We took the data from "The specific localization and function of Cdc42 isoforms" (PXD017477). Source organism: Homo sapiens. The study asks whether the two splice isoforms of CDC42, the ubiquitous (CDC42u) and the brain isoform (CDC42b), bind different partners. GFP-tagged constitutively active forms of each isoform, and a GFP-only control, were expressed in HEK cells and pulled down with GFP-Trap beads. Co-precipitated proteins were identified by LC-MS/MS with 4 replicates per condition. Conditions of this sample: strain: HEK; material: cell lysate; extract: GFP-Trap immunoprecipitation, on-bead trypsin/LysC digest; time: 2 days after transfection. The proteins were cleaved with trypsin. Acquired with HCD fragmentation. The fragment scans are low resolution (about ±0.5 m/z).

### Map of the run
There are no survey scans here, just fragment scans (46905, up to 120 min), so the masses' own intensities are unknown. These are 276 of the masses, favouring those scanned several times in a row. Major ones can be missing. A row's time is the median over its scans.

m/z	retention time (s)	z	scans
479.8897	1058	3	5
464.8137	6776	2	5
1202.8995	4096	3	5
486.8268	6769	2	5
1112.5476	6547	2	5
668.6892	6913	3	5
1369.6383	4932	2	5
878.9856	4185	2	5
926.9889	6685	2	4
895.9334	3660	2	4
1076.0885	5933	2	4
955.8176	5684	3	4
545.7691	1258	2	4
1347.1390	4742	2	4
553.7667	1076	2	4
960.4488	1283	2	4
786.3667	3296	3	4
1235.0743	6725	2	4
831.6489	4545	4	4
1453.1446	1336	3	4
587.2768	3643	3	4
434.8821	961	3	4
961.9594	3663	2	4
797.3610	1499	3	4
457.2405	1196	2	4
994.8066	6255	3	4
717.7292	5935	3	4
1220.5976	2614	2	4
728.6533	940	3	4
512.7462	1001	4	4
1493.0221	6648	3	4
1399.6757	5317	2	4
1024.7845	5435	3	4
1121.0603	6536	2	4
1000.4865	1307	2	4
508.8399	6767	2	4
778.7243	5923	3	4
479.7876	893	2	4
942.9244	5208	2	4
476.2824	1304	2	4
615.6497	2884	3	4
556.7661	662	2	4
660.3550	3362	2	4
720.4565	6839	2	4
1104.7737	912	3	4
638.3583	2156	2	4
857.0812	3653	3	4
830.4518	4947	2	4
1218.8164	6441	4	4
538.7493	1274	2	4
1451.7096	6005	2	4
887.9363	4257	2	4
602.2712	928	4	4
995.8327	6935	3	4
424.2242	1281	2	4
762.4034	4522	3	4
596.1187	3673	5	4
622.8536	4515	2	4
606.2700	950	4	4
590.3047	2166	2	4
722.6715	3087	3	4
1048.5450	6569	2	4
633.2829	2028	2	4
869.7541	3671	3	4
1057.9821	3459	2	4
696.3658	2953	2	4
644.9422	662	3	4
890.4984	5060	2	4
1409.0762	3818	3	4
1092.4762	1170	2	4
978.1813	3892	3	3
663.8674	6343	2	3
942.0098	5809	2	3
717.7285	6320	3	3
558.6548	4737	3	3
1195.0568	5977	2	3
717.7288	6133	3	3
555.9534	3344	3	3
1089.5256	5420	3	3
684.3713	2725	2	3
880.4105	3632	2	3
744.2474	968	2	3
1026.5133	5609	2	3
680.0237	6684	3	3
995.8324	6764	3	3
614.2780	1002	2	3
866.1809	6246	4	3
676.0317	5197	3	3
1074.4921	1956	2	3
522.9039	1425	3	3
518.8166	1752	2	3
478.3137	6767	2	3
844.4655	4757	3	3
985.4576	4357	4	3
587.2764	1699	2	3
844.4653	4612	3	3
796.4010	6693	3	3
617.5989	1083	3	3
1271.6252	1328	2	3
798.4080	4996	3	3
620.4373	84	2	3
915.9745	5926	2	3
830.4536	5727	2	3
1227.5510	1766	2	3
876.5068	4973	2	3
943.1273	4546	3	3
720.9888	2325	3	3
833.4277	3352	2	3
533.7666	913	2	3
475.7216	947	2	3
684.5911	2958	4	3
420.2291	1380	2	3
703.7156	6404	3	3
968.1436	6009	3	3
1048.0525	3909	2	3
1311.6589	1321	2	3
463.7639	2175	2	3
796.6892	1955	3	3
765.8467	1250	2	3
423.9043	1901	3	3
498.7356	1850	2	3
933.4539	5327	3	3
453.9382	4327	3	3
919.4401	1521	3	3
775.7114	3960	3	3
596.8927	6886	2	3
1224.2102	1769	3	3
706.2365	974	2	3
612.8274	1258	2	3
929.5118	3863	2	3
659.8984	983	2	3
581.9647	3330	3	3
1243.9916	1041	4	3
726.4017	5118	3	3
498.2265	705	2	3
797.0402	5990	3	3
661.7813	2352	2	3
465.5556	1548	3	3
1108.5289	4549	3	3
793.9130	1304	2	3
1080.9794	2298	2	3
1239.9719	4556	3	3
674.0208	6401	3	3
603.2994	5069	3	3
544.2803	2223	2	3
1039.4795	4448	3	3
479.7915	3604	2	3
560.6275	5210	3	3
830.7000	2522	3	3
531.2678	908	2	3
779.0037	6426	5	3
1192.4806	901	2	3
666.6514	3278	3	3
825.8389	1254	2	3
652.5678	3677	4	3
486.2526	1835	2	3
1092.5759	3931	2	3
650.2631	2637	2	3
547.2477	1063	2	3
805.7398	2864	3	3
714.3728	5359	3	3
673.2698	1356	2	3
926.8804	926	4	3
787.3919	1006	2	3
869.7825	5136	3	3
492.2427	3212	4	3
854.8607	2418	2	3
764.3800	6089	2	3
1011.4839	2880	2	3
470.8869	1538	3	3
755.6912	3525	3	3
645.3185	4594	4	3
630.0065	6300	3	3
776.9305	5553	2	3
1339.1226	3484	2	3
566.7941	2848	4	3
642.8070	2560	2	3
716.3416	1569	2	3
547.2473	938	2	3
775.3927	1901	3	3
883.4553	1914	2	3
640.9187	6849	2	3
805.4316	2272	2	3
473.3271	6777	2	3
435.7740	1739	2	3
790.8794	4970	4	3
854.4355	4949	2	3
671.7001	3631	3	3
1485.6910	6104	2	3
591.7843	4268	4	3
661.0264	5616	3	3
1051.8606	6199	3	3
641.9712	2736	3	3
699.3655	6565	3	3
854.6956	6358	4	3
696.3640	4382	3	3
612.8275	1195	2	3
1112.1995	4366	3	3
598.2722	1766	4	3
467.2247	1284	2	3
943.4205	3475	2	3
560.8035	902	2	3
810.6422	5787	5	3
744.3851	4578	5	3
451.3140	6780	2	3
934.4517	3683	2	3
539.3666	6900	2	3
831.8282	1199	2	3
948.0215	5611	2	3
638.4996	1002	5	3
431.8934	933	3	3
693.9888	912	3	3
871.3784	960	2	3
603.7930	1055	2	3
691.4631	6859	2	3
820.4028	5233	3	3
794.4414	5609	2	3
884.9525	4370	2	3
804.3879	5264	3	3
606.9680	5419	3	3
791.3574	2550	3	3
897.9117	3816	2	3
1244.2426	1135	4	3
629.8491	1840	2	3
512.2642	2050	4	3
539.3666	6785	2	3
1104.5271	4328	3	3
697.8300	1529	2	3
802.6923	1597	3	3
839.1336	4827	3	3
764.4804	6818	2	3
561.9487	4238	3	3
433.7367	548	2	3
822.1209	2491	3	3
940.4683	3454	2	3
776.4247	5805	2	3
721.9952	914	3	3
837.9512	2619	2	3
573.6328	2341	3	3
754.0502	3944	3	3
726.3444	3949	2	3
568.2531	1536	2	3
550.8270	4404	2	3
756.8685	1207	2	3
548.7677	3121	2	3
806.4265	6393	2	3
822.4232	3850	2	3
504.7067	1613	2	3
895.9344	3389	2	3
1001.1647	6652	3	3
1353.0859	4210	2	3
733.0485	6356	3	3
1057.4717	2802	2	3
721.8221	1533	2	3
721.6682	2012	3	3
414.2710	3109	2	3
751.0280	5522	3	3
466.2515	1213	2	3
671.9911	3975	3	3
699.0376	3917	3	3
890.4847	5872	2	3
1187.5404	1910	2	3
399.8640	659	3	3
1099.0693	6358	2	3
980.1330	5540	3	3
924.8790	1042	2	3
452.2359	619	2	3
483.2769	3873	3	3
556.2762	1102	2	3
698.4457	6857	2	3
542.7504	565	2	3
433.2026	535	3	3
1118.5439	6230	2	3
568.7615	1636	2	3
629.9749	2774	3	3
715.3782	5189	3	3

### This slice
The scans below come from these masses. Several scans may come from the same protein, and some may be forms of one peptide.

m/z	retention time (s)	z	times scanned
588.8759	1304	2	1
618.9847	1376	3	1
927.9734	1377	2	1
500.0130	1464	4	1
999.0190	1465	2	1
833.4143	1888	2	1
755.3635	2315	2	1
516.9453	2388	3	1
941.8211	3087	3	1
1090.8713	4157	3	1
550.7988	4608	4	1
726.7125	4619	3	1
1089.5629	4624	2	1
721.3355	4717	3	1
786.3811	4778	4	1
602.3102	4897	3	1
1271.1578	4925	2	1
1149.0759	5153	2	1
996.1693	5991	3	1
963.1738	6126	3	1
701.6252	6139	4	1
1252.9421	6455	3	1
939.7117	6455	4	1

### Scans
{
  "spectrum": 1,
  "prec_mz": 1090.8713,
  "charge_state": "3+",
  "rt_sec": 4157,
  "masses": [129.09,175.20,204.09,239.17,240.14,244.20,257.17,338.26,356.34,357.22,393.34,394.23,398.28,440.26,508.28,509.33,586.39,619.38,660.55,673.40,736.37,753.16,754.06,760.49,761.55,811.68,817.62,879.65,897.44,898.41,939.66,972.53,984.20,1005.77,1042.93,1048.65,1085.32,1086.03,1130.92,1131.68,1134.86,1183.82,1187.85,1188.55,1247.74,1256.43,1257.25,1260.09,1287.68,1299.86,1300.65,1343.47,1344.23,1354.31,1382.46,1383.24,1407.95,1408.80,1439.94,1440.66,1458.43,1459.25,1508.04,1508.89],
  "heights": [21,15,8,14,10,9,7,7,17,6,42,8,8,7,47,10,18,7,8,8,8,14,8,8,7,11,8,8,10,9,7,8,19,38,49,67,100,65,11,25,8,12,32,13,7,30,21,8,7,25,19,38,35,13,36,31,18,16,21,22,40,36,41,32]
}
Annotated peaks: 175.20 = y1 +R; 393.34 = y3 +AF; 508.28 = y4 +D; 736.37 = y6 +LD; 660.55 = y11++; 753.16 = y13++ +AN; 817.62 = y14++ +E; 1187.85 = y20++; 1256.43 = y21++ +H; 1299.86 = y22++ +S; 1343.47 = y23++ +S; 1407.95 = y24++ +E; 1458.43 = y25++ +T; 972.53 = y25+++; 1508.04 = y26++ +V; 1005.77 = y26+++; 1048.65 = y27+++ +Q; 257.17 = b2 +KQ; 129.09 = b2++; 356.34 = b3 +V; 586.39 = b5 +TE; 673.40 = b6 +S; 760.49 = b7 +S; 897.44 = b8 +H; 1382.46 = b24++; 1439.94 = b25++ +D; 984.20 = b26+++ +A; 239.17 = b2-H2O; 338.26 = b3-H2O; 879.65 = b8-H2O; 1130.92 = b20-H2O++ or y19++; 1085.32 = parent-H2O+++; 394.23 = y3 13C; 509.33 = y4 13C
Ranked matches:
- KQVTESSHLEQQLEEANAVRQELDDAFR 0.99
Protein: Serine/threonine-protein kinase MRCK alpha (CDC42BPA, Q5VT25)

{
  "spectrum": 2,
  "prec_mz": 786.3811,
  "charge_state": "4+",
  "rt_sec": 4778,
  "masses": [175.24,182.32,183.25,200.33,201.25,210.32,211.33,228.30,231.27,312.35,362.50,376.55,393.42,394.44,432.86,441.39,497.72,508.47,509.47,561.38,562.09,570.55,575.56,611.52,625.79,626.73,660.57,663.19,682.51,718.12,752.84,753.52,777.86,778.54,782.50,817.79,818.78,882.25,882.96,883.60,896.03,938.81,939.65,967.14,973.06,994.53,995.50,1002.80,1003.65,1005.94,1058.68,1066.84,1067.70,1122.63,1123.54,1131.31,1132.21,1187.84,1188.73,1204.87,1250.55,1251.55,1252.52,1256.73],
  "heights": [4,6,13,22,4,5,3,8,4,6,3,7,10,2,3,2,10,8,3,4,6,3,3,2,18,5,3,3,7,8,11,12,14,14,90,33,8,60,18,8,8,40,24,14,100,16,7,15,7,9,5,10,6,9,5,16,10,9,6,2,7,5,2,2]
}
Against scan 1, this peptide measures about 128.10 Da lighter. The peaks in common include scan 1's y1, y3, y4, y11++, y13++, y14++ and y20++. Moved by the same mass: scan 1's b3 to 228.30 (b2 here).
Annotated peaks: 175.24 = y1 +R; 393.42 = y3 +AF; 508.47 = y4 +D; 660.57 = y11++; 752.84 = y13++ +AN; 817.79 = y14++ +E; 1002.80 = y17++ +QLE; 1187.84 = y20++ +LEQ; 228.30 = b2 +QV; 994.53 = b9-NH3; 1250.55 = b11-NH3; 200.33 = a2; 882.25 = y15++ or b8; 938.81 = y16++ or y24+++; 1066.84 = y18++ or b19-H2O++; 394.44 = y3 13C; 509.47 = y4 13C; 995.50 = b9-NH3 13C; 1251.55 = b11-NH3 13C
Ranked matches:
- QVTESSHLEQQLEEANAVRQELDDAFR 0.99
Protein: Serine/threonine-protein kinase MRCK alpha (CDC42BPA, Q5VT25)

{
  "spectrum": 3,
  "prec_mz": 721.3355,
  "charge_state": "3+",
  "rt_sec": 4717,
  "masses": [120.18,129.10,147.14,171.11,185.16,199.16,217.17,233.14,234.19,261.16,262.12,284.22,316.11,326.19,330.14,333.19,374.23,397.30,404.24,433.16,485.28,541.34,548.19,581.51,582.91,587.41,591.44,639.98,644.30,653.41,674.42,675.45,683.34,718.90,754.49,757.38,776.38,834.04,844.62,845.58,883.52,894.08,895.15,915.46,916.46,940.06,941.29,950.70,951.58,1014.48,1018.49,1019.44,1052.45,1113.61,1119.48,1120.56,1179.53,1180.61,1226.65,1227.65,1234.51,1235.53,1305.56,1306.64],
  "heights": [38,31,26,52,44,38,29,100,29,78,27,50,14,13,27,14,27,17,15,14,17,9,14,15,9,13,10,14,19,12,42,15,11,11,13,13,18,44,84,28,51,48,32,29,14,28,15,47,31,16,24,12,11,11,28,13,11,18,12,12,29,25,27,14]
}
Annotated peaks: 147.14 = y1 +K; 262.12 = y2 +D; 333.19 = y3 +A; 404.24 = y4 +A; 541.34 = y5 +H; 644.30 = y6 +C; 757.38 = y7 +I; 915.46 = y9 +GT; 1018.49 = y10 +C; 1119.48 = y11 +T; 1234.51 = y12 +D; 1305.56 = y13 +A; 653.41 = y13++; 718.90 = y14++ +M; 776.38 = y15++ +D; 834.04 = y16++ +D; 883.52 = y17++ +V; 940.06 = y18++ +L; 171.11 = b2 +VA; 284.22 = b3 +I; 397.30 = b4 +L; 199.16 = b4++; 950.70 = b19++; 129.10 = y1-H2O; 316.11 = y3-NH3; 916.46 = y9 13C; 1019.44 = y10 13C; 1120.56 = y11 13C; 1235.53 = y12 13C; 1306.64 = y13 13C
Ranked matches:
- VAILVDDMADTCGTICHAADK 0.90
Protein: Ribose-phosphate pyrophosphokinase 1 (PRPS1, P60891) (or a close relative)

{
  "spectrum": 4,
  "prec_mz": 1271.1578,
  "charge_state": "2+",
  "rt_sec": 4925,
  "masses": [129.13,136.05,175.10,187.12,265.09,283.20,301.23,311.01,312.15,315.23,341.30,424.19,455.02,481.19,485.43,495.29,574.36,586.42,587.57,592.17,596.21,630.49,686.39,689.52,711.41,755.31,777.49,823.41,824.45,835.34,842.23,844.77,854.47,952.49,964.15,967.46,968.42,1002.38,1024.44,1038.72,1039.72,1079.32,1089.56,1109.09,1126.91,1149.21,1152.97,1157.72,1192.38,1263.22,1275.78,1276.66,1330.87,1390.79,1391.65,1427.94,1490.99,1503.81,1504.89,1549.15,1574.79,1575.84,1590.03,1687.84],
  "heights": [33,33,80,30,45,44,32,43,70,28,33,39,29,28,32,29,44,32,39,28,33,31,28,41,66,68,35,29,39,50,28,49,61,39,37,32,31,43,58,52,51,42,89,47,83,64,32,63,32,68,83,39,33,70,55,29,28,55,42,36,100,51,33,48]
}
Annotated peaks: 175.10 = y1 +R; 312.15 = y2 +H; 574.36 = y4 +YV; 711.41 = y5 +H; 824.45 = y6 +L; 952.49 = y7 +Q; 1089.56 = y8 +H; 1275.78 = y10 +SV; 1390.79 = y11 +D; 1503.81 = y12 +I; 1574.79 = y13 +A; 1687.84 = y14 +I; 844.77 = y14++; 311.01 = b2 +FY; 424.19 = b3 +L; 495.29 = b4 +A; 755.31 = b6 +EM; 854.47 = b7 +V; 967.46 = b8 +I; 1038.72 = b9 +A; 1590.03 = b14; 283.20 = a2; 136.05 = immonium Y; 1276.66 = y10 13C; 1391.65 = y11 13C; 1504.89 = y12 13C; 1575.84 = y13 13C
Ranked matches:
- FYLAEMVIAIDSVHQLHYVHR 0.99
Protein: Serine/threonine-protein kinase MRCK alpha (CDC42BPA, Q5VT25)

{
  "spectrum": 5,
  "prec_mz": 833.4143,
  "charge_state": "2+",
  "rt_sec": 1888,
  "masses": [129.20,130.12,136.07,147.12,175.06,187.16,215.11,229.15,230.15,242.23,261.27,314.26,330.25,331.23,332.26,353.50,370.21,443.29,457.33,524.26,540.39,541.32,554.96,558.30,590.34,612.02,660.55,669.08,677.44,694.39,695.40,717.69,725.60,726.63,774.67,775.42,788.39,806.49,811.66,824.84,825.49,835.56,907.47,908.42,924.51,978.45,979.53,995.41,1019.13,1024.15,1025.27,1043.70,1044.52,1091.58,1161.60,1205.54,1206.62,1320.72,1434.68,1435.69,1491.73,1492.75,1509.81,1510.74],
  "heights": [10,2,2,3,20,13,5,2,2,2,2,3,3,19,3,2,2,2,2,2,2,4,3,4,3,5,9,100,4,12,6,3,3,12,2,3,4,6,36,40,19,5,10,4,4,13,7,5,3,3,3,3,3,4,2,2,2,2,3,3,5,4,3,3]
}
Annotated peaks: 175.06 = y1 +R; 331.23 = y2 +R; 694.39 = y5 +AYE; 924.51 = y7 +TE; 995.41 = y8 +A; 554.96 = y9++ +L; 612.02 = y10++ +N; 669.08 = y11++ +N; 726.63 = y12++ +D; 215.11 = b2 +TL; 330.25 = b3 +D; 558.30 = b5 +NN; 1206.62 = b11; 1491.73 = b13 +ER; 314.26 = y2-NH3; 443.29 = y3-NH3; 677.44 = y5-NH3; 806.49 = y6-NH3; 907.47 = y7-NH3; 978.45 = y8-NH3; 1091.58 = y9-NH3; 1434.68 = y12-NH3; 541.32 = b5-NH3; 187.16 = a2; 824.84 = parent-H2O++; 136.07 = immonium Y; 695.40 = y5 13C; 908.42 = y7-NH3 13C; 979.53 = y8-NH3 13C; 1435.69 = y12-NH3 13C; 1492.75 = b13 13C
Ranked matches:
- TLDNNLATEAYERR 0.99
Protein: Serine/threonine-protein kinase MRCK alpha (CDC42BPA, Q5VT25)

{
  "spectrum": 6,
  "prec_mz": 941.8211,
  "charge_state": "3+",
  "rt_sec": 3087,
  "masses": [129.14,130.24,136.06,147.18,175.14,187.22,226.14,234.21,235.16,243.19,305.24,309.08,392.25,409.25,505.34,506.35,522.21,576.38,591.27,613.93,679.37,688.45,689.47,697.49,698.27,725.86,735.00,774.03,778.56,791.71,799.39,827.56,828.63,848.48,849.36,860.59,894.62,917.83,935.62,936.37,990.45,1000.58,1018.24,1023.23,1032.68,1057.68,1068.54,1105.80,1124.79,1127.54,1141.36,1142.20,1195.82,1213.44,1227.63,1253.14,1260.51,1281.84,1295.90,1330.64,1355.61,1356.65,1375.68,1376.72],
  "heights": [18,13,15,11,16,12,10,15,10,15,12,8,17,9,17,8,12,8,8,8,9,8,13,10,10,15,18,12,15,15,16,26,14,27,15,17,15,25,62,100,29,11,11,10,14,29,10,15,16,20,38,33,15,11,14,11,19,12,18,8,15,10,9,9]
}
Annotated peaks: 147.18 = y1 +K; 234.21 = y2 +S; 305.24 = y3 +A; 505.34 = y5 +AE; 576.38 = y6 +A; 689.47 = y7 +L; 990.45 = y10 +TEA; 1127.54 = y11 +H; 613.93 = y12++ +V; 1227.63 = b10; 1032.68 = b17++; 1124.79 = b19++ +AL; 774.03 = b20+++ +A; 1195.82 = b21++ +A; 1295.90 = b23++ +EA; 725.86 = b12-H2O++ or y14-H2O++; 735.00 = y14++ or b12++; 799.39 = b13++ or y15++; 1355.61 = y13 or b11; 935.62 = parent-H2O+++
Ranked matches:
- TLQQEREDLNKLEVHTEALAAEASK 0.99
Protein: a variant or close relative of Serine/threonine-protein kinase MRCK alpha (CDC42BPA, Q5VT25)

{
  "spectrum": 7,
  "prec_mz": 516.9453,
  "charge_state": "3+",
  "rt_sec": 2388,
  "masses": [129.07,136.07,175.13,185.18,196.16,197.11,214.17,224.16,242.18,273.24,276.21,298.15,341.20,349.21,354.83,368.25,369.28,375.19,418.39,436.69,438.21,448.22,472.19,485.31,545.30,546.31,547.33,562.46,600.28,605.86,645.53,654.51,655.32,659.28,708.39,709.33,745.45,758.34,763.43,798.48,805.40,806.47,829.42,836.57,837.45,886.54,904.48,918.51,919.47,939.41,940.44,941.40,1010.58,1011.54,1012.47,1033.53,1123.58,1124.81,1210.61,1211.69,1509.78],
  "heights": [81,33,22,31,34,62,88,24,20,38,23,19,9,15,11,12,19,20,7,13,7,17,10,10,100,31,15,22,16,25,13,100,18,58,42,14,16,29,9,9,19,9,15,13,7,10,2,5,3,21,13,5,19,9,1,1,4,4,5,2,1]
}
Annotated peaks: 175.13 = y1 +R; 349.21 = y3 +SS; 448.22 = y4 +V; 545.30 = y5 +P; 273.24 = y5++; 708.39 = y6 +Y; 354.83 = y6++; 836.57 = y7 +K; 939.41 = y8 +C; 1010.58 = y9 +A; 1123.58 = y10 +L; 562.46 = y10++; 375.19 = y10+++; 1210.61 = y11 +S; 605.86 = y11++; 654.51 = y12++ +P; 436.69 = y12+++; 242.18 = b2 +QL; 645.53 = y12-H2O++; 224.16 = b2-H2O; 214.17 = a2; 136.07 = immonium Y; 546.31 = y5 13C; 709.33 = y6 13C; 837.45 = y7 13C; 940.44 = y8 13C; 1011.54 = y9 13C; 1211.69 = y11 13C
Ranked matches:
- QLPSLACKYPVSSR 0.90
Protein: Lamina-associated polypeptide 2, isoform alpha (TMPO, P42166)

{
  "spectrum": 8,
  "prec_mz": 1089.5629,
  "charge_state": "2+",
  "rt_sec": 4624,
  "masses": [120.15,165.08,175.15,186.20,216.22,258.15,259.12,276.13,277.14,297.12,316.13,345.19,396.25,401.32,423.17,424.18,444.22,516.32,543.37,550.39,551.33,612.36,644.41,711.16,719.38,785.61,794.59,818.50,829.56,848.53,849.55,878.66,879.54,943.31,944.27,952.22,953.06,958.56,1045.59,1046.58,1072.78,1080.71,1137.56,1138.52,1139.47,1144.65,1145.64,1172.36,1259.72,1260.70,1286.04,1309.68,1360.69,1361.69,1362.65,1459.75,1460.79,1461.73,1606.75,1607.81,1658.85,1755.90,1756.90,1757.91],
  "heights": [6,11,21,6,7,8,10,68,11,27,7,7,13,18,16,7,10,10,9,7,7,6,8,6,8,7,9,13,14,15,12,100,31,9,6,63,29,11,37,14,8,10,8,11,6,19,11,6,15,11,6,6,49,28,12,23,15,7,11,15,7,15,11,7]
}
Annotated peaks: 175.15 = y1 +R; 401.32 = y3 +LI; 516.32 = y4 +D; 644.41 = y5 +K; 829.56 = y7 +NA; 958.56 = y8 +E; 1045.59 = y9 +S; 1144.65 = y10 +V; 1259.72 = y11 +D; 1360.69 = y12 +T; 1459.75 = y13 +V; 794.59 = y14++ +Q; 1658.85 = y15 +A; 1755.90 = y16 +P; 878.66 = y16++; 952.22 = y17++ +F; 276.13 = b2 +FQ; 423.17 = b3 +F; 719.38 = b6 +PAQ; 818.50 = b7 +V; 785.61 = y14-H2O++; 258.15 = b2-H2O; 259.12 = b2-NH3; 1080.71 = parent-H2O++; 1046.58 = y9 13C; 1145.64 = y10 13C; 1260.70 = y11 13C; 1361.69 = y12 13C; 1460.79 = y13 13C; 1756.90 = y16 13C
Ranked matches:
- FQFPAQVTDVSENAKDLIR 0.99
Protein: Serine/threonine-protein kinase MRCK alpha (CDC42BPA, Q5VT25)

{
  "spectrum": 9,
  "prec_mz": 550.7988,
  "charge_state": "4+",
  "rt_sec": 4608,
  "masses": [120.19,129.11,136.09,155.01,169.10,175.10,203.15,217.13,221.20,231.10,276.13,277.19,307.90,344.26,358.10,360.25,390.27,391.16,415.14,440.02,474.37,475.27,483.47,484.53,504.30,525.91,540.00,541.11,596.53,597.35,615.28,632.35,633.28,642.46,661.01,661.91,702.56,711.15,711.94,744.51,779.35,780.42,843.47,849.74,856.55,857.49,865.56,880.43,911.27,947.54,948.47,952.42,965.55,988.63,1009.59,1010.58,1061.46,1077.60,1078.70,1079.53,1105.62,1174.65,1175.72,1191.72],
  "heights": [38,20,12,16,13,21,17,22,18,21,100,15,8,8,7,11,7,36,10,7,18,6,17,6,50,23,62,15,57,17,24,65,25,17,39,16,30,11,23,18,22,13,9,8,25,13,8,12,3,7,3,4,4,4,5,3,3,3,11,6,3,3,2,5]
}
Annotated peaks: 175.10 = y1 +R; 276.13 = y2 +T; 391.16 = y3 +D; 504.30 = y4 +L; 632.35 = y5 +Q; 779.35 = y6 +F; 390.27 = y6++; 880.43 = y7 +T; 1009.59 = y8 +E; 965.55 = b8; 483.47 = b8++; 1078.70 = b9 +L; 540.00 = b9++; 360.25 = b9+++; 1191.72 = b10 +L; 596.53 = b10++; 661.01 = b11++ +E; 642.46 = b16+++; 615.28 = y5-NH3; 1105.62 = y9-NH3; 947.54 = b8-H2O; 1061.46 = b9-NH3; 1174.65 = b10-NH3; 702.56 = b12-H2O++; 120.19 = immonium F; 633.28 = y5 13C; 780.42 = y6 13C; 1010.58 = y8 13C; 1079.53 = b9 13C; 1175.72 = b10-NH3 13C
Ranked matches:
- KHREDVLSLLETFQLDTR 0.99
Protein: Fanconi anemia group D2 protein (FANCD2, Q9BXW9)

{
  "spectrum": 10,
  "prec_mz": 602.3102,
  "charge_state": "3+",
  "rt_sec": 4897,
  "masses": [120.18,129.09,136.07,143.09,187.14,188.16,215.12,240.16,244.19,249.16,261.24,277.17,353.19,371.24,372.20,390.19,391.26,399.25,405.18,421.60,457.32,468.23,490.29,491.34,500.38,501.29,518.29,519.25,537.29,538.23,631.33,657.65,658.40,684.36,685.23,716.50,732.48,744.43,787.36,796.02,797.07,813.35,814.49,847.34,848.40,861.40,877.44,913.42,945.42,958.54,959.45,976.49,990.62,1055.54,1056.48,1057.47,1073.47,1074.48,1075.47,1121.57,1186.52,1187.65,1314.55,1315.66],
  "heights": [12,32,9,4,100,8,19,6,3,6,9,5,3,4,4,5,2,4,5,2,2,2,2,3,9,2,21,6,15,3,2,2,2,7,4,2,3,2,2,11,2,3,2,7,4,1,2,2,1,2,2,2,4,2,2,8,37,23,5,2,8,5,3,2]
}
Annotated peaks: 261.24 = y2 +NK; 390.19 = y3 +E; 537.29 = y4 +F; 684.36 = y5 +F; 847.34 = y6 +Y; 976.49 = y7 +E; 1073.47 = y8 +P; 1186.52 = y9 +L; 1314.55 = y10 +K; 796.02 = y12++ +FE; 215.12 = b2 +TL; 491.34 = b4 +FE; 732.48 = b6 +KL; 958.54 = b8 +PE; 1121.57 = b9 +Y; 129.09 = y1-H2O; 244.19 = y2-NH3; 1055.54 = y8-H2O; 1056.48 = y8-NH3; 187.14 = a2; 120.18 = immonium F; 136.07 = immonium Y; 538.23 = y4 13C; 685.23 = y5 13C; 848.40 = y6 13C; 959.45 = b8 13C; 1074.48 = y8 13C; 1187.65 = y9 13C; 1315.66 = y10 13C
Ranked matches:
- TLFEKLPEYFFENK 0.99
Protein: Fanconi anemia group D2 protein (FANCD2, Q9BXW9)

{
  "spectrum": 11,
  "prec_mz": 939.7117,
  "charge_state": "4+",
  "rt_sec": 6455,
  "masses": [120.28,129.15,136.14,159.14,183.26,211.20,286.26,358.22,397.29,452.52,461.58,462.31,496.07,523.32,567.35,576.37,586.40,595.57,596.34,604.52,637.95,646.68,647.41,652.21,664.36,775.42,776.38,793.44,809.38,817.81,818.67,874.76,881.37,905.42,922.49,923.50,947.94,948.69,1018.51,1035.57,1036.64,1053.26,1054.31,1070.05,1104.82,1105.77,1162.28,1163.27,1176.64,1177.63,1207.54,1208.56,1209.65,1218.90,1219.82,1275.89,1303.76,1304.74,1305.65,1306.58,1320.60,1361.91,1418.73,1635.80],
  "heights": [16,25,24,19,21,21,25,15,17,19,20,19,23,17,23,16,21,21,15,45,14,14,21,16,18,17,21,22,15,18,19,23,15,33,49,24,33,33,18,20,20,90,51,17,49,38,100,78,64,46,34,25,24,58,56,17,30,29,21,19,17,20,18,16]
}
Annotated peaks: 523.32 = y5; 652.21 = y6 +E; 1176.64 = y11; 1418.73 = y13 +LE; 947.94 = y17++; 1053.26 = y19++ +PI; 1104.82 = y20++ +C; 1162.28 = y21++ +D; 1218.90 = y22++ +L; 1303.76 = y24++ +GL; 664.36 = b6; 793.44 = b7 +E; 397.29 = b7++; 922.49 = b8 +E; 1035.57 = b9 +I; 1207.54 = b11 +DG; 604.52 = b11++; 1320.60 = b12 +L; 129.15 = y1-H2O; 647.41 = b6-NH3; 776.38 = b7-NH3; 905.42 = b8-NH3; 1018.51 = b9-NH3; 874.76 = y16++ or b16++; 120.28 = immonium F; 923.50 = b8 13C; 1177.63 = y11 13C; 1208.56 = b11 13C
Ranked matches:
- QHNGNLEEIDGLLDCPIFLTDLEPGEKLESMSAK 0.90
Protein: Fanconi anemia group D2 protein (FANCD2, Q9BXW9)

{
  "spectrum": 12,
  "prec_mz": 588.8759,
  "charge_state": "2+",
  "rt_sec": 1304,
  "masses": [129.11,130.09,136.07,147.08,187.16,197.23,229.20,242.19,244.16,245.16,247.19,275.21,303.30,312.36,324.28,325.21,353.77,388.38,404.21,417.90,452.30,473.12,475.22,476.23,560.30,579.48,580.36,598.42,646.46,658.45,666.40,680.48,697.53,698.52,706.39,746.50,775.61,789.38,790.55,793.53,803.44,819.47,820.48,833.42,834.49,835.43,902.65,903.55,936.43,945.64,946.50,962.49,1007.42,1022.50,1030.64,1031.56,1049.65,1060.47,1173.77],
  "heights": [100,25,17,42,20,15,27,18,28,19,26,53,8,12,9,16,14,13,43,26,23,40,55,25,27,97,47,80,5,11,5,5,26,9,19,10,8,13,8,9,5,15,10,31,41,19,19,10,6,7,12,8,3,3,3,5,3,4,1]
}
Annotated peaks: 147.08 = y1 +K; 275.21 = y2 +K; 388.38 = y3 +L; 598.42 = y5 +PL; 697.53 = y6 +V; 834.49 = y7 +H; 417.90 = y7++; 962.49 = y8 +Q; 789.38 = b7; 902.65 = b8 +L; 1030.64 = b9 +K; 129.11 = y1-H2O; 680.48 = y6-NH3; 945.64 = y8-NH3; 197.23 = b2-H2O; 325.21 = b3-H2O; 658.45 = b6-H2O; 187.16 = a2; 452.30 = a4; 698.52 = y6 13C; 790.55 = b7 13C; 835.43 = y7 13C; 903.55 = b8 13C
Ranked matches:
- LTQHVPLLKK 0.99
Protein: Fanconi anemia group D2 protein (FANCD2, Q9BXW9)

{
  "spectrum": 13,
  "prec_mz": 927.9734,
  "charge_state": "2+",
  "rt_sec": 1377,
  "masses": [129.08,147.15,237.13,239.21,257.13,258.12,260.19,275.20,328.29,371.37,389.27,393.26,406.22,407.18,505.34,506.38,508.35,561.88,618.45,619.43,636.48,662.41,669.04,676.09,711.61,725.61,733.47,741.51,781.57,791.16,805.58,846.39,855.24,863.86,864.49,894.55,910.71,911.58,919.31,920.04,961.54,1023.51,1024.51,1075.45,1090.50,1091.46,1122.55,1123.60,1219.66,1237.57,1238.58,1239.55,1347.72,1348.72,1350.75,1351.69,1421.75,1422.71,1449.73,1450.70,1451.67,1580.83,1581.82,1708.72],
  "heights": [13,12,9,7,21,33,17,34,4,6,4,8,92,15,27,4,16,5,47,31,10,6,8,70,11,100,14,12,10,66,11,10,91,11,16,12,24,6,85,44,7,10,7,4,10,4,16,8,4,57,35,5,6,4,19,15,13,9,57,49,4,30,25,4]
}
Annotated peaks: 147.15 = y1 +K; 275.20 = y2 +Q; 406.22 = y3 +M; 505.34 = y4 +V; 618.45 = y5 +L; 733.47 = y6 +D; 961.54 = y8 +EV; 1090.50 = y9 +E; 1347.72 = y11 +KE; 237.13 = b2 +HV; 393.26 = b3 +R; 508.35 = b4 +D; 636.48 = b5 +K; 894.55 = b7 +EE; 1023.51 = b8 +E; 1122.55 = b9 +V; 561.88 = b9++; 1237.57 = b10 +D; 1350.75 = b11 +L; 676.09 = b11++; 1449.73 = b12 +V; 725.61 = b12++; 1580.83 = b13 +M; 791.16 = b13++; 855.24 = b14++ +Q; 129.08 = y1-H2O; 257.13 = y2-H2O; 389.27 = y3-NH3; 1421.75 = a12; 919.31 = parent-H2O++; 407.18 = y3 13C; 506.38 = y4 13C; 1024.51 = b8 13C; 1091.46 = y9 13C; 1123.60 = b9 13C; 1238.58 = b10 13C; 1348.72 = y11 13C; 1351.69 = b11 13C; 1450.70 = b12 13C; 1581.82 = b13 13C
Ranked matches:
- HVRDKEEEVDLVMQK 0.99
Protein: Serine/threonine-protein kinase MRCK alpha (CDC42BPA, Q5VT25)

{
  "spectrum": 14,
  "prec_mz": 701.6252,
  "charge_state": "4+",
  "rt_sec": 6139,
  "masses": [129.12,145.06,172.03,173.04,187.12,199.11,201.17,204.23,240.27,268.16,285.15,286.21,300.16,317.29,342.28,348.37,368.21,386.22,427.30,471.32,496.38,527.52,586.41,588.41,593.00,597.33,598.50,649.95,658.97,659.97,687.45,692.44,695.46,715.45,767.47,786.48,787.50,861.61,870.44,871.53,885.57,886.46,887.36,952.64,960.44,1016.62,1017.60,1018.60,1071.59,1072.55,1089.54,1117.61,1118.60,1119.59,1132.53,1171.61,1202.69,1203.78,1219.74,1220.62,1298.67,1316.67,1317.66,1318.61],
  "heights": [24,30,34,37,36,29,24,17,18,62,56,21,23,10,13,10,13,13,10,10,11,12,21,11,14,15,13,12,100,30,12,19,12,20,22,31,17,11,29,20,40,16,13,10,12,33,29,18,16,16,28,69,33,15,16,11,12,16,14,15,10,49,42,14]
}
Annotated peaks: 496.38 = y4; 597.33 = y5 +T; 767.47 = y7 +GL; 870.44 = y8 +C; 1017.60 = y9 +F; 1132.53 = y10 +D; 1219.74 = y11 +S; 1316.67 = y12 +P; 658.97 = y12++; 715.45 = y13++ +L; 1089.54 = y20++; 173.04 = b2 +AT; 129.12 = y1-H2O; 342.28 = y3-NH3; 692.44 = y6-H2O; 1298.67 = y12-H2O; 268.16 = b3-H2O; 145.06 = a2; 871.53 = y8 13C; 1018.60 = y9 13C; 1317.66 = y12 13C
Ranked matches:
- ATILDLSCNKLTTLPSDFCGLTHLVK 0.90
Protein: Leucine-rich repeat-containing protein 59 (LRRC59, Q96AG4)

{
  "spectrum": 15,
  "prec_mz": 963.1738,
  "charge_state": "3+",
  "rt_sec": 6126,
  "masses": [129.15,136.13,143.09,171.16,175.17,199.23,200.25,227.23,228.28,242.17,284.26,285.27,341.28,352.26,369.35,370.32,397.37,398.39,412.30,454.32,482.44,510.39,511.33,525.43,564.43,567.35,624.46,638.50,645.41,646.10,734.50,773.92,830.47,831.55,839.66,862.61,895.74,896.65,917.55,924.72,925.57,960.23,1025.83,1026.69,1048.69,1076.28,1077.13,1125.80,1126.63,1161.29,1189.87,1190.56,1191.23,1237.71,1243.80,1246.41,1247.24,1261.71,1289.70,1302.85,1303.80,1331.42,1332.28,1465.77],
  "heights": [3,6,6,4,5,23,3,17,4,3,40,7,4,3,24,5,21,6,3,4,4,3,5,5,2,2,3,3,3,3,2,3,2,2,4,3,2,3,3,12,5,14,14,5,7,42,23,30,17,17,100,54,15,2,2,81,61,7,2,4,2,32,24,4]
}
Annotated peaks: 175.17 = y1 +R; 830.47 = y7; 917.55 = y8 +S; 1289.70 = y11 +RSE; 645.41 = y11++; 773.92 = y14++ +AAD; 839.66 = y15++ +M; 924.72 = y17++ +GI; 960.23 = y18++ +A; 1025.83 = y19++ +M; 1076.28 = y20++ +T; 1125.80 = y21++ +V; 1161.29 = y22++ +A; 1189.87 = y23++ +G; 1246.41 = y24++ +I; 1302.85 = y25++ +I; 1331.42 = y26++ +G; 227.23 = b2 +LI; 284.26 = b3 +G; 397.37 = b4 +I; 510.39 = b5 +I; 638.50 = b7 +GA; 199.23 = a2; 482.44 = a5; 369.35 = a4 or b8++; 398.39 = b4 13C
Ranked matches:
- LIGIIGAVTMAGIMAADRSESPSLTQER 0.99
Protein: Fanconi anemia group D2 protein (FANCD2, Q9BXW9)

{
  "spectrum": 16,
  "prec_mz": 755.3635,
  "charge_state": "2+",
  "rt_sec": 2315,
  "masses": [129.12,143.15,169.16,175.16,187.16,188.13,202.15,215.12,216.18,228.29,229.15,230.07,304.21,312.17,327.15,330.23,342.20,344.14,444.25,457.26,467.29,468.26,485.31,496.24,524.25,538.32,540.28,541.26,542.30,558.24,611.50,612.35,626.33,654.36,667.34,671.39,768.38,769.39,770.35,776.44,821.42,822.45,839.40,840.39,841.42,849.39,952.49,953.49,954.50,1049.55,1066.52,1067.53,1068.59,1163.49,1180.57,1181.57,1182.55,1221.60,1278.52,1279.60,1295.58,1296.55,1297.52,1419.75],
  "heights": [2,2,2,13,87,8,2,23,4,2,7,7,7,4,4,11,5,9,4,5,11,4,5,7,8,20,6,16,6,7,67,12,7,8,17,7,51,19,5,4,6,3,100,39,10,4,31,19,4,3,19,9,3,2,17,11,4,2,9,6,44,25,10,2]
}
Relative to scan 5, this peptide measures about 156.10 Da lighter. Shared peaks include that scan's b2, b3, b5 and y1. Shifted by that mass: that scan's y5 to 538.32 (y4 here), y7 to 768.38 (y6 here), y8 to 839.40 (y7 here).
Annotated peaks: 175.16 = y1 +R; 304.21 = y2 +E; 467.29 = y3 +Y; 538.32 = y4 +A; 667.34 = y5 +E; 768.38 = y6 +T; 839.40 = y7 +A; 952.49 = y8 +L; 1066.52 = y9 +N; 1180.57 = y10 +N; 1295.58 = y11 +D; 215.12 = b2 +TL; 330.23 = b3 +D; 444.25 = b4 +N; 558.24 = b5 +N; 671.39 = b6 +L; 821.42 = y7-H2O; 1049.55 = y9-NH3; 1163.49 = y10-NH3; 1278.52 = y11-NH3; 312.17 = b3-H2O; 540.28 = b5-H2O; 541.26 = b5-NH3; 654.36 = b6-NH3; 187.16 = a2; 468.26 = y3 13C; 542.30 = b5-NH3 13C; 769.39 = y6 13C; 840.39 = y7 13C; 953.49 = y8 13C; 1067.53 = y9 13C; 1181.57 = y10 13C; 1279.60 = y11-NH3 13C; 1296.55 = y11 13C
Ranked matches:
- TLDNNLATEAYER 0.99
Protein: Serine/threonine-protein kinase MRCK alpha (CDC42BPA, Q5VT25)

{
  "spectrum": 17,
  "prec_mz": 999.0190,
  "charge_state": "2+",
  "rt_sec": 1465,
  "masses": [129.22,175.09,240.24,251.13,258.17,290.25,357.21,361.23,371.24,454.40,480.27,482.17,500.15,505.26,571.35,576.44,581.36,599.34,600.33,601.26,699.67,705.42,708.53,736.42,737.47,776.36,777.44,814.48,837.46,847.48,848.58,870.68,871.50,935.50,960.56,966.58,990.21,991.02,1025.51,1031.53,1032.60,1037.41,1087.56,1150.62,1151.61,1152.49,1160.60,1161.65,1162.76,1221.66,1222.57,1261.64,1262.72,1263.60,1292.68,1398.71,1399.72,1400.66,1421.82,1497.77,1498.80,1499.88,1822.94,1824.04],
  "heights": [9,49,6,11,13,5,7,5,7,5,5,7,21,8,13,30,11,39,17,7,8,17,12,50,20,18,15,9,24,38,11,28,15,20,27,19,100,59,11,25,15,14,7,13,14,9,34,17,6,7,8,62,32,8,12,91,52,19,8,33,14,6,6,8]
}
Annotated peaks: 175.09 = y1 +R; 290.25 = y2 +D; 505.26 = y4 +SK; 576.44 = y5 +A; 705.42 = y6 +E; 776.36 = y7 +A; 847.48 = y8 +A; 960.56 = y9 +L; 1031.53 = y10 +A; 1160.60 = y11 +E; 1261.64 = y12 +T; 1398.71 = y13 +H; 699.67 = y13++; 1497.77 = y14 +V; 870.68 = y16++ +LE; 258.17 = b2 +KE; 371.24 = b3 +L; 500.15 = b4 +E; 599.34 = b5 +V; 736.42 = b6 +H; 837.46 = b7 +T; 966.58 = b8 +E; 1037.41 = b9 +A; 1150.62 = b10 +L; 1221.66 = b11 +A; 1292.68 = b12 +A; 1421.82 = b13 +E; 1822.94 = b17; 240.24 = b2-H2O; 482.17 = b4-H2O; 581.36 = b5-H2O; 571.35 = a5; 708.53 = a6; 990.21 = parent-H2O++; 600.33 = b5 13C; 737.47 = b6 13C; 848.58 = y8 13C; 1032.60 = y10 13C; 1161.65 = y11 13C; 1262.72 = y12 13C; 1399.72 = y13 13C; 1498.80 = y14 13C; 1824.04 = b17 13C
Ranked matches:
- KELEVHTEALAAEASKDR 0.99
Protein: Serine/threonine-protein kinase MRCK alpha (CDC42BPA, Q5VT25)

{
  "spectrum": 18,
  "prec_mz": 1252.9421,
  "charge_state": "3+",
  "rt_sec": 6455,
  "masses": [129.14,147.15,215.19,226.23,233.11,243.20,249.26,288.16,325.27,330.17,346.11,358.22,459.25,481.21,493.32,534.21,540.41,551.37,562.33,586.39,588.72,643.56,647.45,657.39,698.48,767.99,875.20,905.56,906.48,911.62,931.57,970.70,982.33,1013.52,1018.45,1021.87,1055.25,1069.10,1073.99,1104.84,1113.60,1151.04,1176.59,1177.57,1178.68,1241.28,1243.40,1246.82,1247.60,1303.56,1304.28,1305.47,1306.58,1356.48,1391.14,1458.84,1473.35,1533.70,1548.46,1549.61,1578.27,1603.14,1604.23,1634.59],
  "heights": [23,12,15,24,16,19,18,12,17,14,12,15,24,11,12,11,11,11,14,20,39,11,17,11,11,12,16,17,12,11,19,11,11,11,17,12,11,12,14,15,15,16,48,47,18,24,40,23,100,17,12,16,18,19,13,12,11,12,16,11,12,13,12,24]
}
Annotated peaks: 147.15 = y1 +K; 540.41 = y10++; 1176.59 = y11 +P; 588.72 = y11++; 1305.47 = y12 +E; 1533.70 = y14 +DL; 1104.84 = y20++; 1603.14 = y29++; 1069.10 = y29+++; 875.20 = b16++ or y8-H2O; 1303.56 = y24++ or b12-H2O; 1634.59 = y15 or b15-H2O; 1246.82 = parent-H2O+++; 1247.60 = parent-NH3+++
Ranked matches:
- QHN[+0.9840]GNLEEIDGLLDCPIFLTDLEPGEKLESMSAK 0.35
- QHNGNLEEIDGLLDCPIFLTDLEPGEKLESMSAK isolated at M+1 0.30
- QHNGN[+0.9840]LEEIDGLLDCPIFLTDLEPGEKLESMSAK 0.10
- Q[+0.9840]HNGNLEEIDGLLDCPIFLTDLEPGEKLESMSAK 0.05
Protein: Fanconi anemia group D2 protein (FANCD2, Q9BXW9), if the peptide is right

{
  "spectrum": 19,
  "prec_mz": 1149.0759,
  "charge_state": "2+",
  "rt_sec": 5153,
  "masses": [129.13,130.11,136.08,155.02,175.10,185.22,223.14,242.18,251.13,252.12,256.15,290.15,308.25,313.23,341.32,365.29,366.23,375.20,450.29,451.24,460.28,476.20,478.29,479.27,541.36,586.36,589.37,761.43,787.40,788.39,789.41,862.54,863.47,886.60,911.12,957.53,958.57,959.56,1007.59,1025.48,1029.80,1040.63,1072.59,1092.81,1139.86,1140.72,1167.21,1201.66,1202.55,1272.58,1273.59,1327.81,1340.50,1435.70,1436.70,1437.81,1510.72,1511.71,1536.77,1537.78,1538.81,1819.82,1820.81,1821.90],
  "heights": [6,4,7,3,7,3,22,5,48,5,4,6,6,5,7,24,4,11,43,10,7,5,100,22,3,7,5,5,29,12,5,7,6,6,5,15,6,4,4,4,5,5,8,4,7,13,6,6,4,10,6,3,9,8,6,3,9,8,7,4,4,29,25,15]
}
Annotated peaks: 175.10 = y1 +R; 375.20 = y3 +PC; 476.20 = y4 +T; 589.37 = y5 +L; 787.40 = y7 +PT; 886.60 = y8 +V; 957.53 = y9 +A; 1072.59 = y10 +D; 1201.66 = y11 +E; 1272.58 = y12 +A; 1435.70 = y13 +Y; 1536.77 = y14 +T; 1819.82 = y16 +PW; 251.13 = b2 +HL; 308.25 = b3 +G; 365.29 = b4 +G; 478.29 = b5 +I; 761.43 = b7 +PW; 862.54 = b8 +T; 1025.48 = b9 +Y; 1340.50 = b12 +AED; 1510.72 = b14 +AV; 290.15 = b3-H2O; 460.28 = b5-H2O; 1007.59 = b9-H2O; 223.14 = a2; 450.29 = a5; 136.08 = immonium Y; 366.23 = b4 13C; 479.27 = b5 13C; 788.39 = y7 13C; 958.57 = y9 13C; 1202.55 = y11 13C; 1273.59 = y12 13C; 1436.70 = y13 13C; 1511.71 = b14 13C; 1537.78 = y14 13C; 1820.81 = y16 13C
Ranked matches:
- HLGGIPWTYAEDAVPTLTPCR 0.90
Protein: Cytochrome b-c1 complex subunit 1, mitochondrial (UQCRC1, P31930)

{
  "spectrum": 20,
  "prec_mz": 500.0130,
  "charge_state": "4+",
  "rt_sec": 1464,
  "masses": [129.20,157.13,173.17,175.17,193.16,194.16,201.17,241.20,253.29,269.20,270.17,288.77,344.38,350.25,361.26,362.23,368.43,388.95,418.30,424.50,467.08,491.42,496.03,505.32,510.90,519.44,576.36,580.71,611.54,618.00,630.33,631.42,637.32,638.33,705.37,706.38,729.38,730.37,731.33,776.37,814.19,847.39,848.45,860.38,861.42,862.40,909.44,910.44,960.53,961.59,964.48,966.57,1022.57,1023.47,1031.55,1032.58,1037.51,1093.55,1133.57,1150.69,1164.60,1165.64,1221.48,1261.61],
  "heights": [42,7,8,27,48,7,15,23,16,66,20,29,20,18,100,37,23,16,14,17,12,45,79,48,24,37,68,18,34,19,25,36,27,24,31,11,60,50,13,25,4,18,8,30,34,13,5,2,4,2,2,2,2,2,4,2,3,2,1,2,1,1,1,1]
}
Same neutral mass as scan 17, in a different charge state and at about the same time. Shared peaks include scan 17's y4, y5, y6, y7, y8, y9, y10 and y12.
Annotated peaks: 175.17 = y1 +R; 418.30 = y3 +KD; 505.32 = y4 +S; 253.29 = y4++; 576.36 = y5 +A; 288.77 = y5++; 705.37 = y6 +E; 776.37 = y7 +A; 388.95 = y7++; 847.39 = y8 +A; 424.50 = y8++; 960.53 = y9 +L; 1031.55 = y10 +A; 1261.61 = y12 +TE; 631.42 = y12++; 467.08 = y13+++ +H; 814.19 = y15++ +EV; 966.57 = b8; 1037.51 = b9 +A; 519.44 = b9++; 1150.69 = b10 +L; 611.54 = b11++ +A; 157.13 = y1-H2O; 241.20 = b2-NH3; 580.71 = y11++ or y16+++; 706.38 = y6 13C; 848.45 = y8 13C; 961.59 = y9 13C; 1032.58 = y10 13C
Ranked matches:
- KELEVHTEALAAEASKDR 0.99
Protein: Serine/threonine-protein kinase MRCK alpha (CDC42BPA, Q5VT25)

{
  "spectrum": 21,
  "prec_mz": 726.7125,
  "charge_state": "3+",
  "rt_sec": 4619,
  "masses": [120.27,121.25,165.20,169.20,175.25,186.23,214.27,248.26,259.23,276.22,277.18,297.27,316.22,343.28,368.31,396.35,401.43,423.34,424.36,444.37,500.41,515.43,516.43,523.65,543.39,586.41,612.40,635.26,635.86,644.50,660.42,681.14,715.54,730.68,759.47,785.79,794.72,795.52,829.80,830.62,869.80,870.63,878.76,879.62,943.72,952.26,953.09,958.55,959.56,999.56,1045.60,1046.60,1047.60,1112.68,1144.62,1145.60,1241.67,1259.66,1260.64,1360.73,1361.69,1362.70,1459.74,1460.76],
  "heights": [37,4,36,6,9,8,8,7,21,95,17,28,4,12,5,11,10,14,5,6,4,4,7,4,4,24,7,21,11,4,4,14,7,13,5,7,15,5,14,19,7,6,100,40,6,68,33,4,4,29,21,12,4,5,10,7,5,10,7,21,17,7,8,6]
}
Same neutral mass as scan 8, in a different charge state and at about the same time. Shared peaks include that scan's y9, y10, y11, y12, y13, y14++, y16++ and y17++.
Annotated peaks: 175.25 = y1 +R; 401.43 = y3 +LI; 516.43 = y4 +D; 644.50 = y5 +K; 715.54 = y6 +A; 958.55 = y8 +EN; 1045.60 = y9 +S; 1144.62 = y10 +V; 1259.66 = y11 +D; 1360.73 = y12 +T; 681.14 = y12++; 1459.74 = y13 +V; 730.68 = y13++; 794.72 = y14++ +Q; 878.76 = y16++ +PA; 586.41 = y16+++; 952.26 = y17++ +F; 635.26 = y17+++; 276.22 = b2 +FQ; 423.34 = b3 +F; 1241.67 = y11-H2O; 259.23 = b2-NH3; 248.26 = a2; 829.80 = y15++ or y7; 120.27 = immonium F; 424.36 = b3 13C; 1046.60 = y9 13C; 1145.60 = y10 13C; 1260.64 = y11 13C; 1361.69 = y12 13C; 1460.76 = y13 13C
Ranked matches:
- FQFPAQVTDVSENAKDLIR 0.99
Protein: Serine/threonine-protein kinase MRCK alpha (CDC42BPA, Q5VT25)

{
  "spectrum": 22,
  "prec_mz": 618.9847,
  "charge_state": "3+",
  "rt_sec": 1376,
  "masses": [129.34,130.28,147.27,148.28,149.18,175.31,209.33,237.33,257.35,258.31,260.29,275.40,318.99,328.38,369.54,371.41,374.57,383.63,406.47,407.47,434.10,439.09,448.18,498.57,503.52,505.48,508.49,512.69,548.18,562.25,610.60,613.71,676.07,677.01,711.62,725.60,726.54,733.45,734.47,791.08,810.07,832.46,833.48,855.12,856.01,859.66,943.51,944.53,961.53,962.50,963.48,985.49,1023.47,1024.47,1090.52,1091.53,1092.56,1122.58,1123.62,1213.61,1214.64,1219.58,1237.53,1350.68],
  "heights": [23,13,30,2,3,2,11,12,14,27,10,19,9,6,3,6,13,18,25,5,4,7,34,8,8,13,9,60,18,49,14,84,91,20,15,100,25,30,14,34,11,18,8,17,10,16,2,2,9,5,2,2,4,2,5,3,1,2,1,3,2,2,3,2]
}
The same neutral mass as scan 13, in a different charge state and at about the same time. Shared peaks include scan 13's b14++, y1, y2, y3, y4, y6, y8 and y9.
Annotated peaks: 147.27 = y1 +K; 275.40 = y2 +Q; 406.47 = y3 +M; 505.48 = y4 +V; 733.45 = y6 +DL; 832.46 = y7 +V; 961.53 = y8 +E; 1090.52 = y9 +E; 810.07 = y13++; 859.66 = y14++ +V; 237.33 = b2 +HV; 508.49 = b4 +RD; 318.99 = b5++ +K; 383.63 = b6++ +E; 448.18 = b7++ +E; 1023.47 = b8 +E; 512.69 = b8++; 1122.58 = b9 +V; 562.25 = b9++; 1237.53 = b10 +D; 1350.68 = b11 +L; 676.07 = b11++; 725.60 = b12++ +V; 791.08 = b13++ +M; 855.12 = b14++ +Q; 257.35 = y2-H2O; 258.31 = y2-NH3; 439.09 = b7-H2O++; 503.52 = b8-H2O++; 209.33 = a2; 129.34 = y1-H2O or y2-H2O++; 610.60 = y10++ or b10-H2O++; 407.47 = y3 13C; 734.47 = y6 13C; 833.48 = y7 13C; 962.50 = y8 13C; 1024.47 = b8 13C; 1091.53 = y9 13C; 1123.62 = b9 13C
Ranked matches:
- HVRDKEEEVDLVMQK 0.99
Protein: Serine/threonine-protein kinase MRCK alpha (CDC42BPA, Q5VT25)

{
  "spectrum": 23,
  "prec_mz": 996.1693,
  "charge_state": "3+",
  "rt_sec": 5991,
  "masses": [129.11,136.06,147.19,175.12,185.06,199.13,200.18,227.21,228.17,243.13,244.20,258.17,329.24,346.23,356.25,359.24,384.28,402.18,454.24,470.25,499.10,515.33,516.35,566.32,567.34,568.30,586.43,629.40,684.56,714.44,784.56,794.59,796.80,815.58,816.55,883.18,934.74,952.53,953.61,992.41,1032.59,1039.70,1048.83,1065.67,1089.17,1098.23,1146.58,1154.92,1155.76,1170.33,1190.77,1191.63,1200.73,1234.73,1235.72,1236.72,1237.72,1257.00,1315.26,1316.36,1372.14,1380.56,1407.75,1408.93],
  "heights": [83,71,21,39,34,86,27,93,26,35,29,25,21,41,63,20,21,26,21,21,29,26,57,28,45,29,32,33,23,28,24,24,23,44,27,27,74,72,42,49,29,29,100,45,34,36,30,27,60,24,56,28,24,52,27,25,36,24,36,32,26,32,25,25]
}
Annotated peaks: 175.12 = y1 +R; 346.23 = y3 +NG; 516.35 = y5 +AV; 629.40 = y6 +L; 815.58 = y7 +W; 952.53 = y8 +H; 1065.67 = y9 +I; 1237.72 = y11 +TA; 1407.75 = y13 +GL; 470.25 = y13+++; 883.18 = y16++ +NNE; 934.74 = y17++ +C; 1154.92 = y21++; 1190.77 = y22++ +A; 1380.56 = y25++ +EYS; 227.21 = b2 +LL; 356.25 = b3 +E; 329.24 = y3-NH3; 1170.33 = b21-H2O++; 199.13 = a2; 136.06 = immonium Y; 816.55 = y7 13C; 953.61 = y8 13C; 1408.93 = y13 13C
Ranked matches:
- LLEYSADVNICNNEGLTAIHWLAVNGR isolated at M+1 0.60
- LLEYSADVN[+0.9840]ICNNEGLTAIHWLAVNGR 0.10
- LLEYSADVNICNN[+0.9840]EGLTAIHWLAVNGR 0.10
- LLEYSADVNICN[+0.9840]NEGLTAIHWLAVNGR 0.10
Either deamidation, or the instrument picked a heavier isotope.
Protein: E3 ubiquitin-protein ligase HACE1 (HACE1, Q8IYU2)

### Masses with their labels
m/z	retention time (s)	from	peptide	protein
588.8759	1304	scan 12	LTQHVPLLKK	FANCD2
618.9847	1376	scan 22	HVRDKEEEVDLVMQK	CDC42BPA
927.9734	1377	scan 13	HVRDKEEEVDLVMQK	CDC42BPA
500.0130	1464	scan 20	KELEVHTEALAAEASKDR	CDC42BPA
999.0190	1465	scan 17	KELEVHTEALAAEASKDR	CDC42BPA
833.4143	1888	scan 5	TLDNNLATEAYERR	CDC42BPA
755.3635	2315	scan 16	TLDNNLATEAYER	CDC42BPA
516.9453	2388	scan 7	QLPSLACKYPVSSR	TMPO
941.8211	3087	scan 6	TLQQEREDLNKLEVHTEALAAEASK	a variant or close relative of CDC42BPA
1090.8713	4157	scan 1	KQVTESSHLEQQLEEANAVRQELDDAFR	CDC42BPA
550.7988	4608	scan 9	KHREDVLSLLETFQLDTR	FANCD2
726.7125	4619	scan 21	FQFPAQVTDVSENAKDLIR	CDC42BPA
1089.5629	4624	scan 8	FQFPAQVTDVSENAKDLIR	CDC42BPA
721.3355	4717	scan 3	VAILVDDMADTCGTICHAADK	PRPS1 (or a close relative)
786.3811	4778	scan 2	QVTESSHLEQQLEEANAVRQELDDAFR	CDC42BPA
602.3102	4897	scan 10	TLFEKLPEYFFENK	FANCD2
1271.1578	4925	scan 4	FYLAEMVIAIDSVHQLHYVHR	CDC42BPA
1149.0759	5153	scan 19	HLGGIPWTYAEDAVPTLTPCR	UQCRC1
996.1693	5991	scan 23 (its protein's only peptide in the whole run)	LLEYSADVNICNNEGLTAIHWLAVNGR isolated at M+1 (uncertain)	HACE1 (rests on one peptide)
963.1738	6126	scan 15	LIGIIGAVTMAGIMAADRSESPSLTQER	FANCD2
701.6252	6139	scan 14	ATILDLSCNKLTTLPSDFCGLTHLVK	LRRC59
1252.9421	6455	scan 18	QHN[+0.9840]GNLEEIDGLLDCPIFLTDLEPGEKLESMSAK (only a guess)	FANCD2, if the peptide is right
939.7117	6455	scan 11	QHNGNLEEIDGLLDCPIFLTDLEPGEKLESMSAK	FANCD2

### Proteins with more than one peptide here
- Scans 1, 2, 4, 5, 6, 8, 13, 16, 17, 20, 21 and 22: 9 peptides of Serine/threonine-protein kinase MRCK alpha (CDC42BPA, Q5VT25) or of its close relatives.
- Scans 9, 10, 11, 12 and 15: 5 peptides of Fanconi anemia group D2 protein (FANCD2, Q9BXW9). These scans cover residues 152-165, 572-599, 744-777, 1319-1336 and 1353-1362 of its 1451 residues. Scan 18 may belong here too.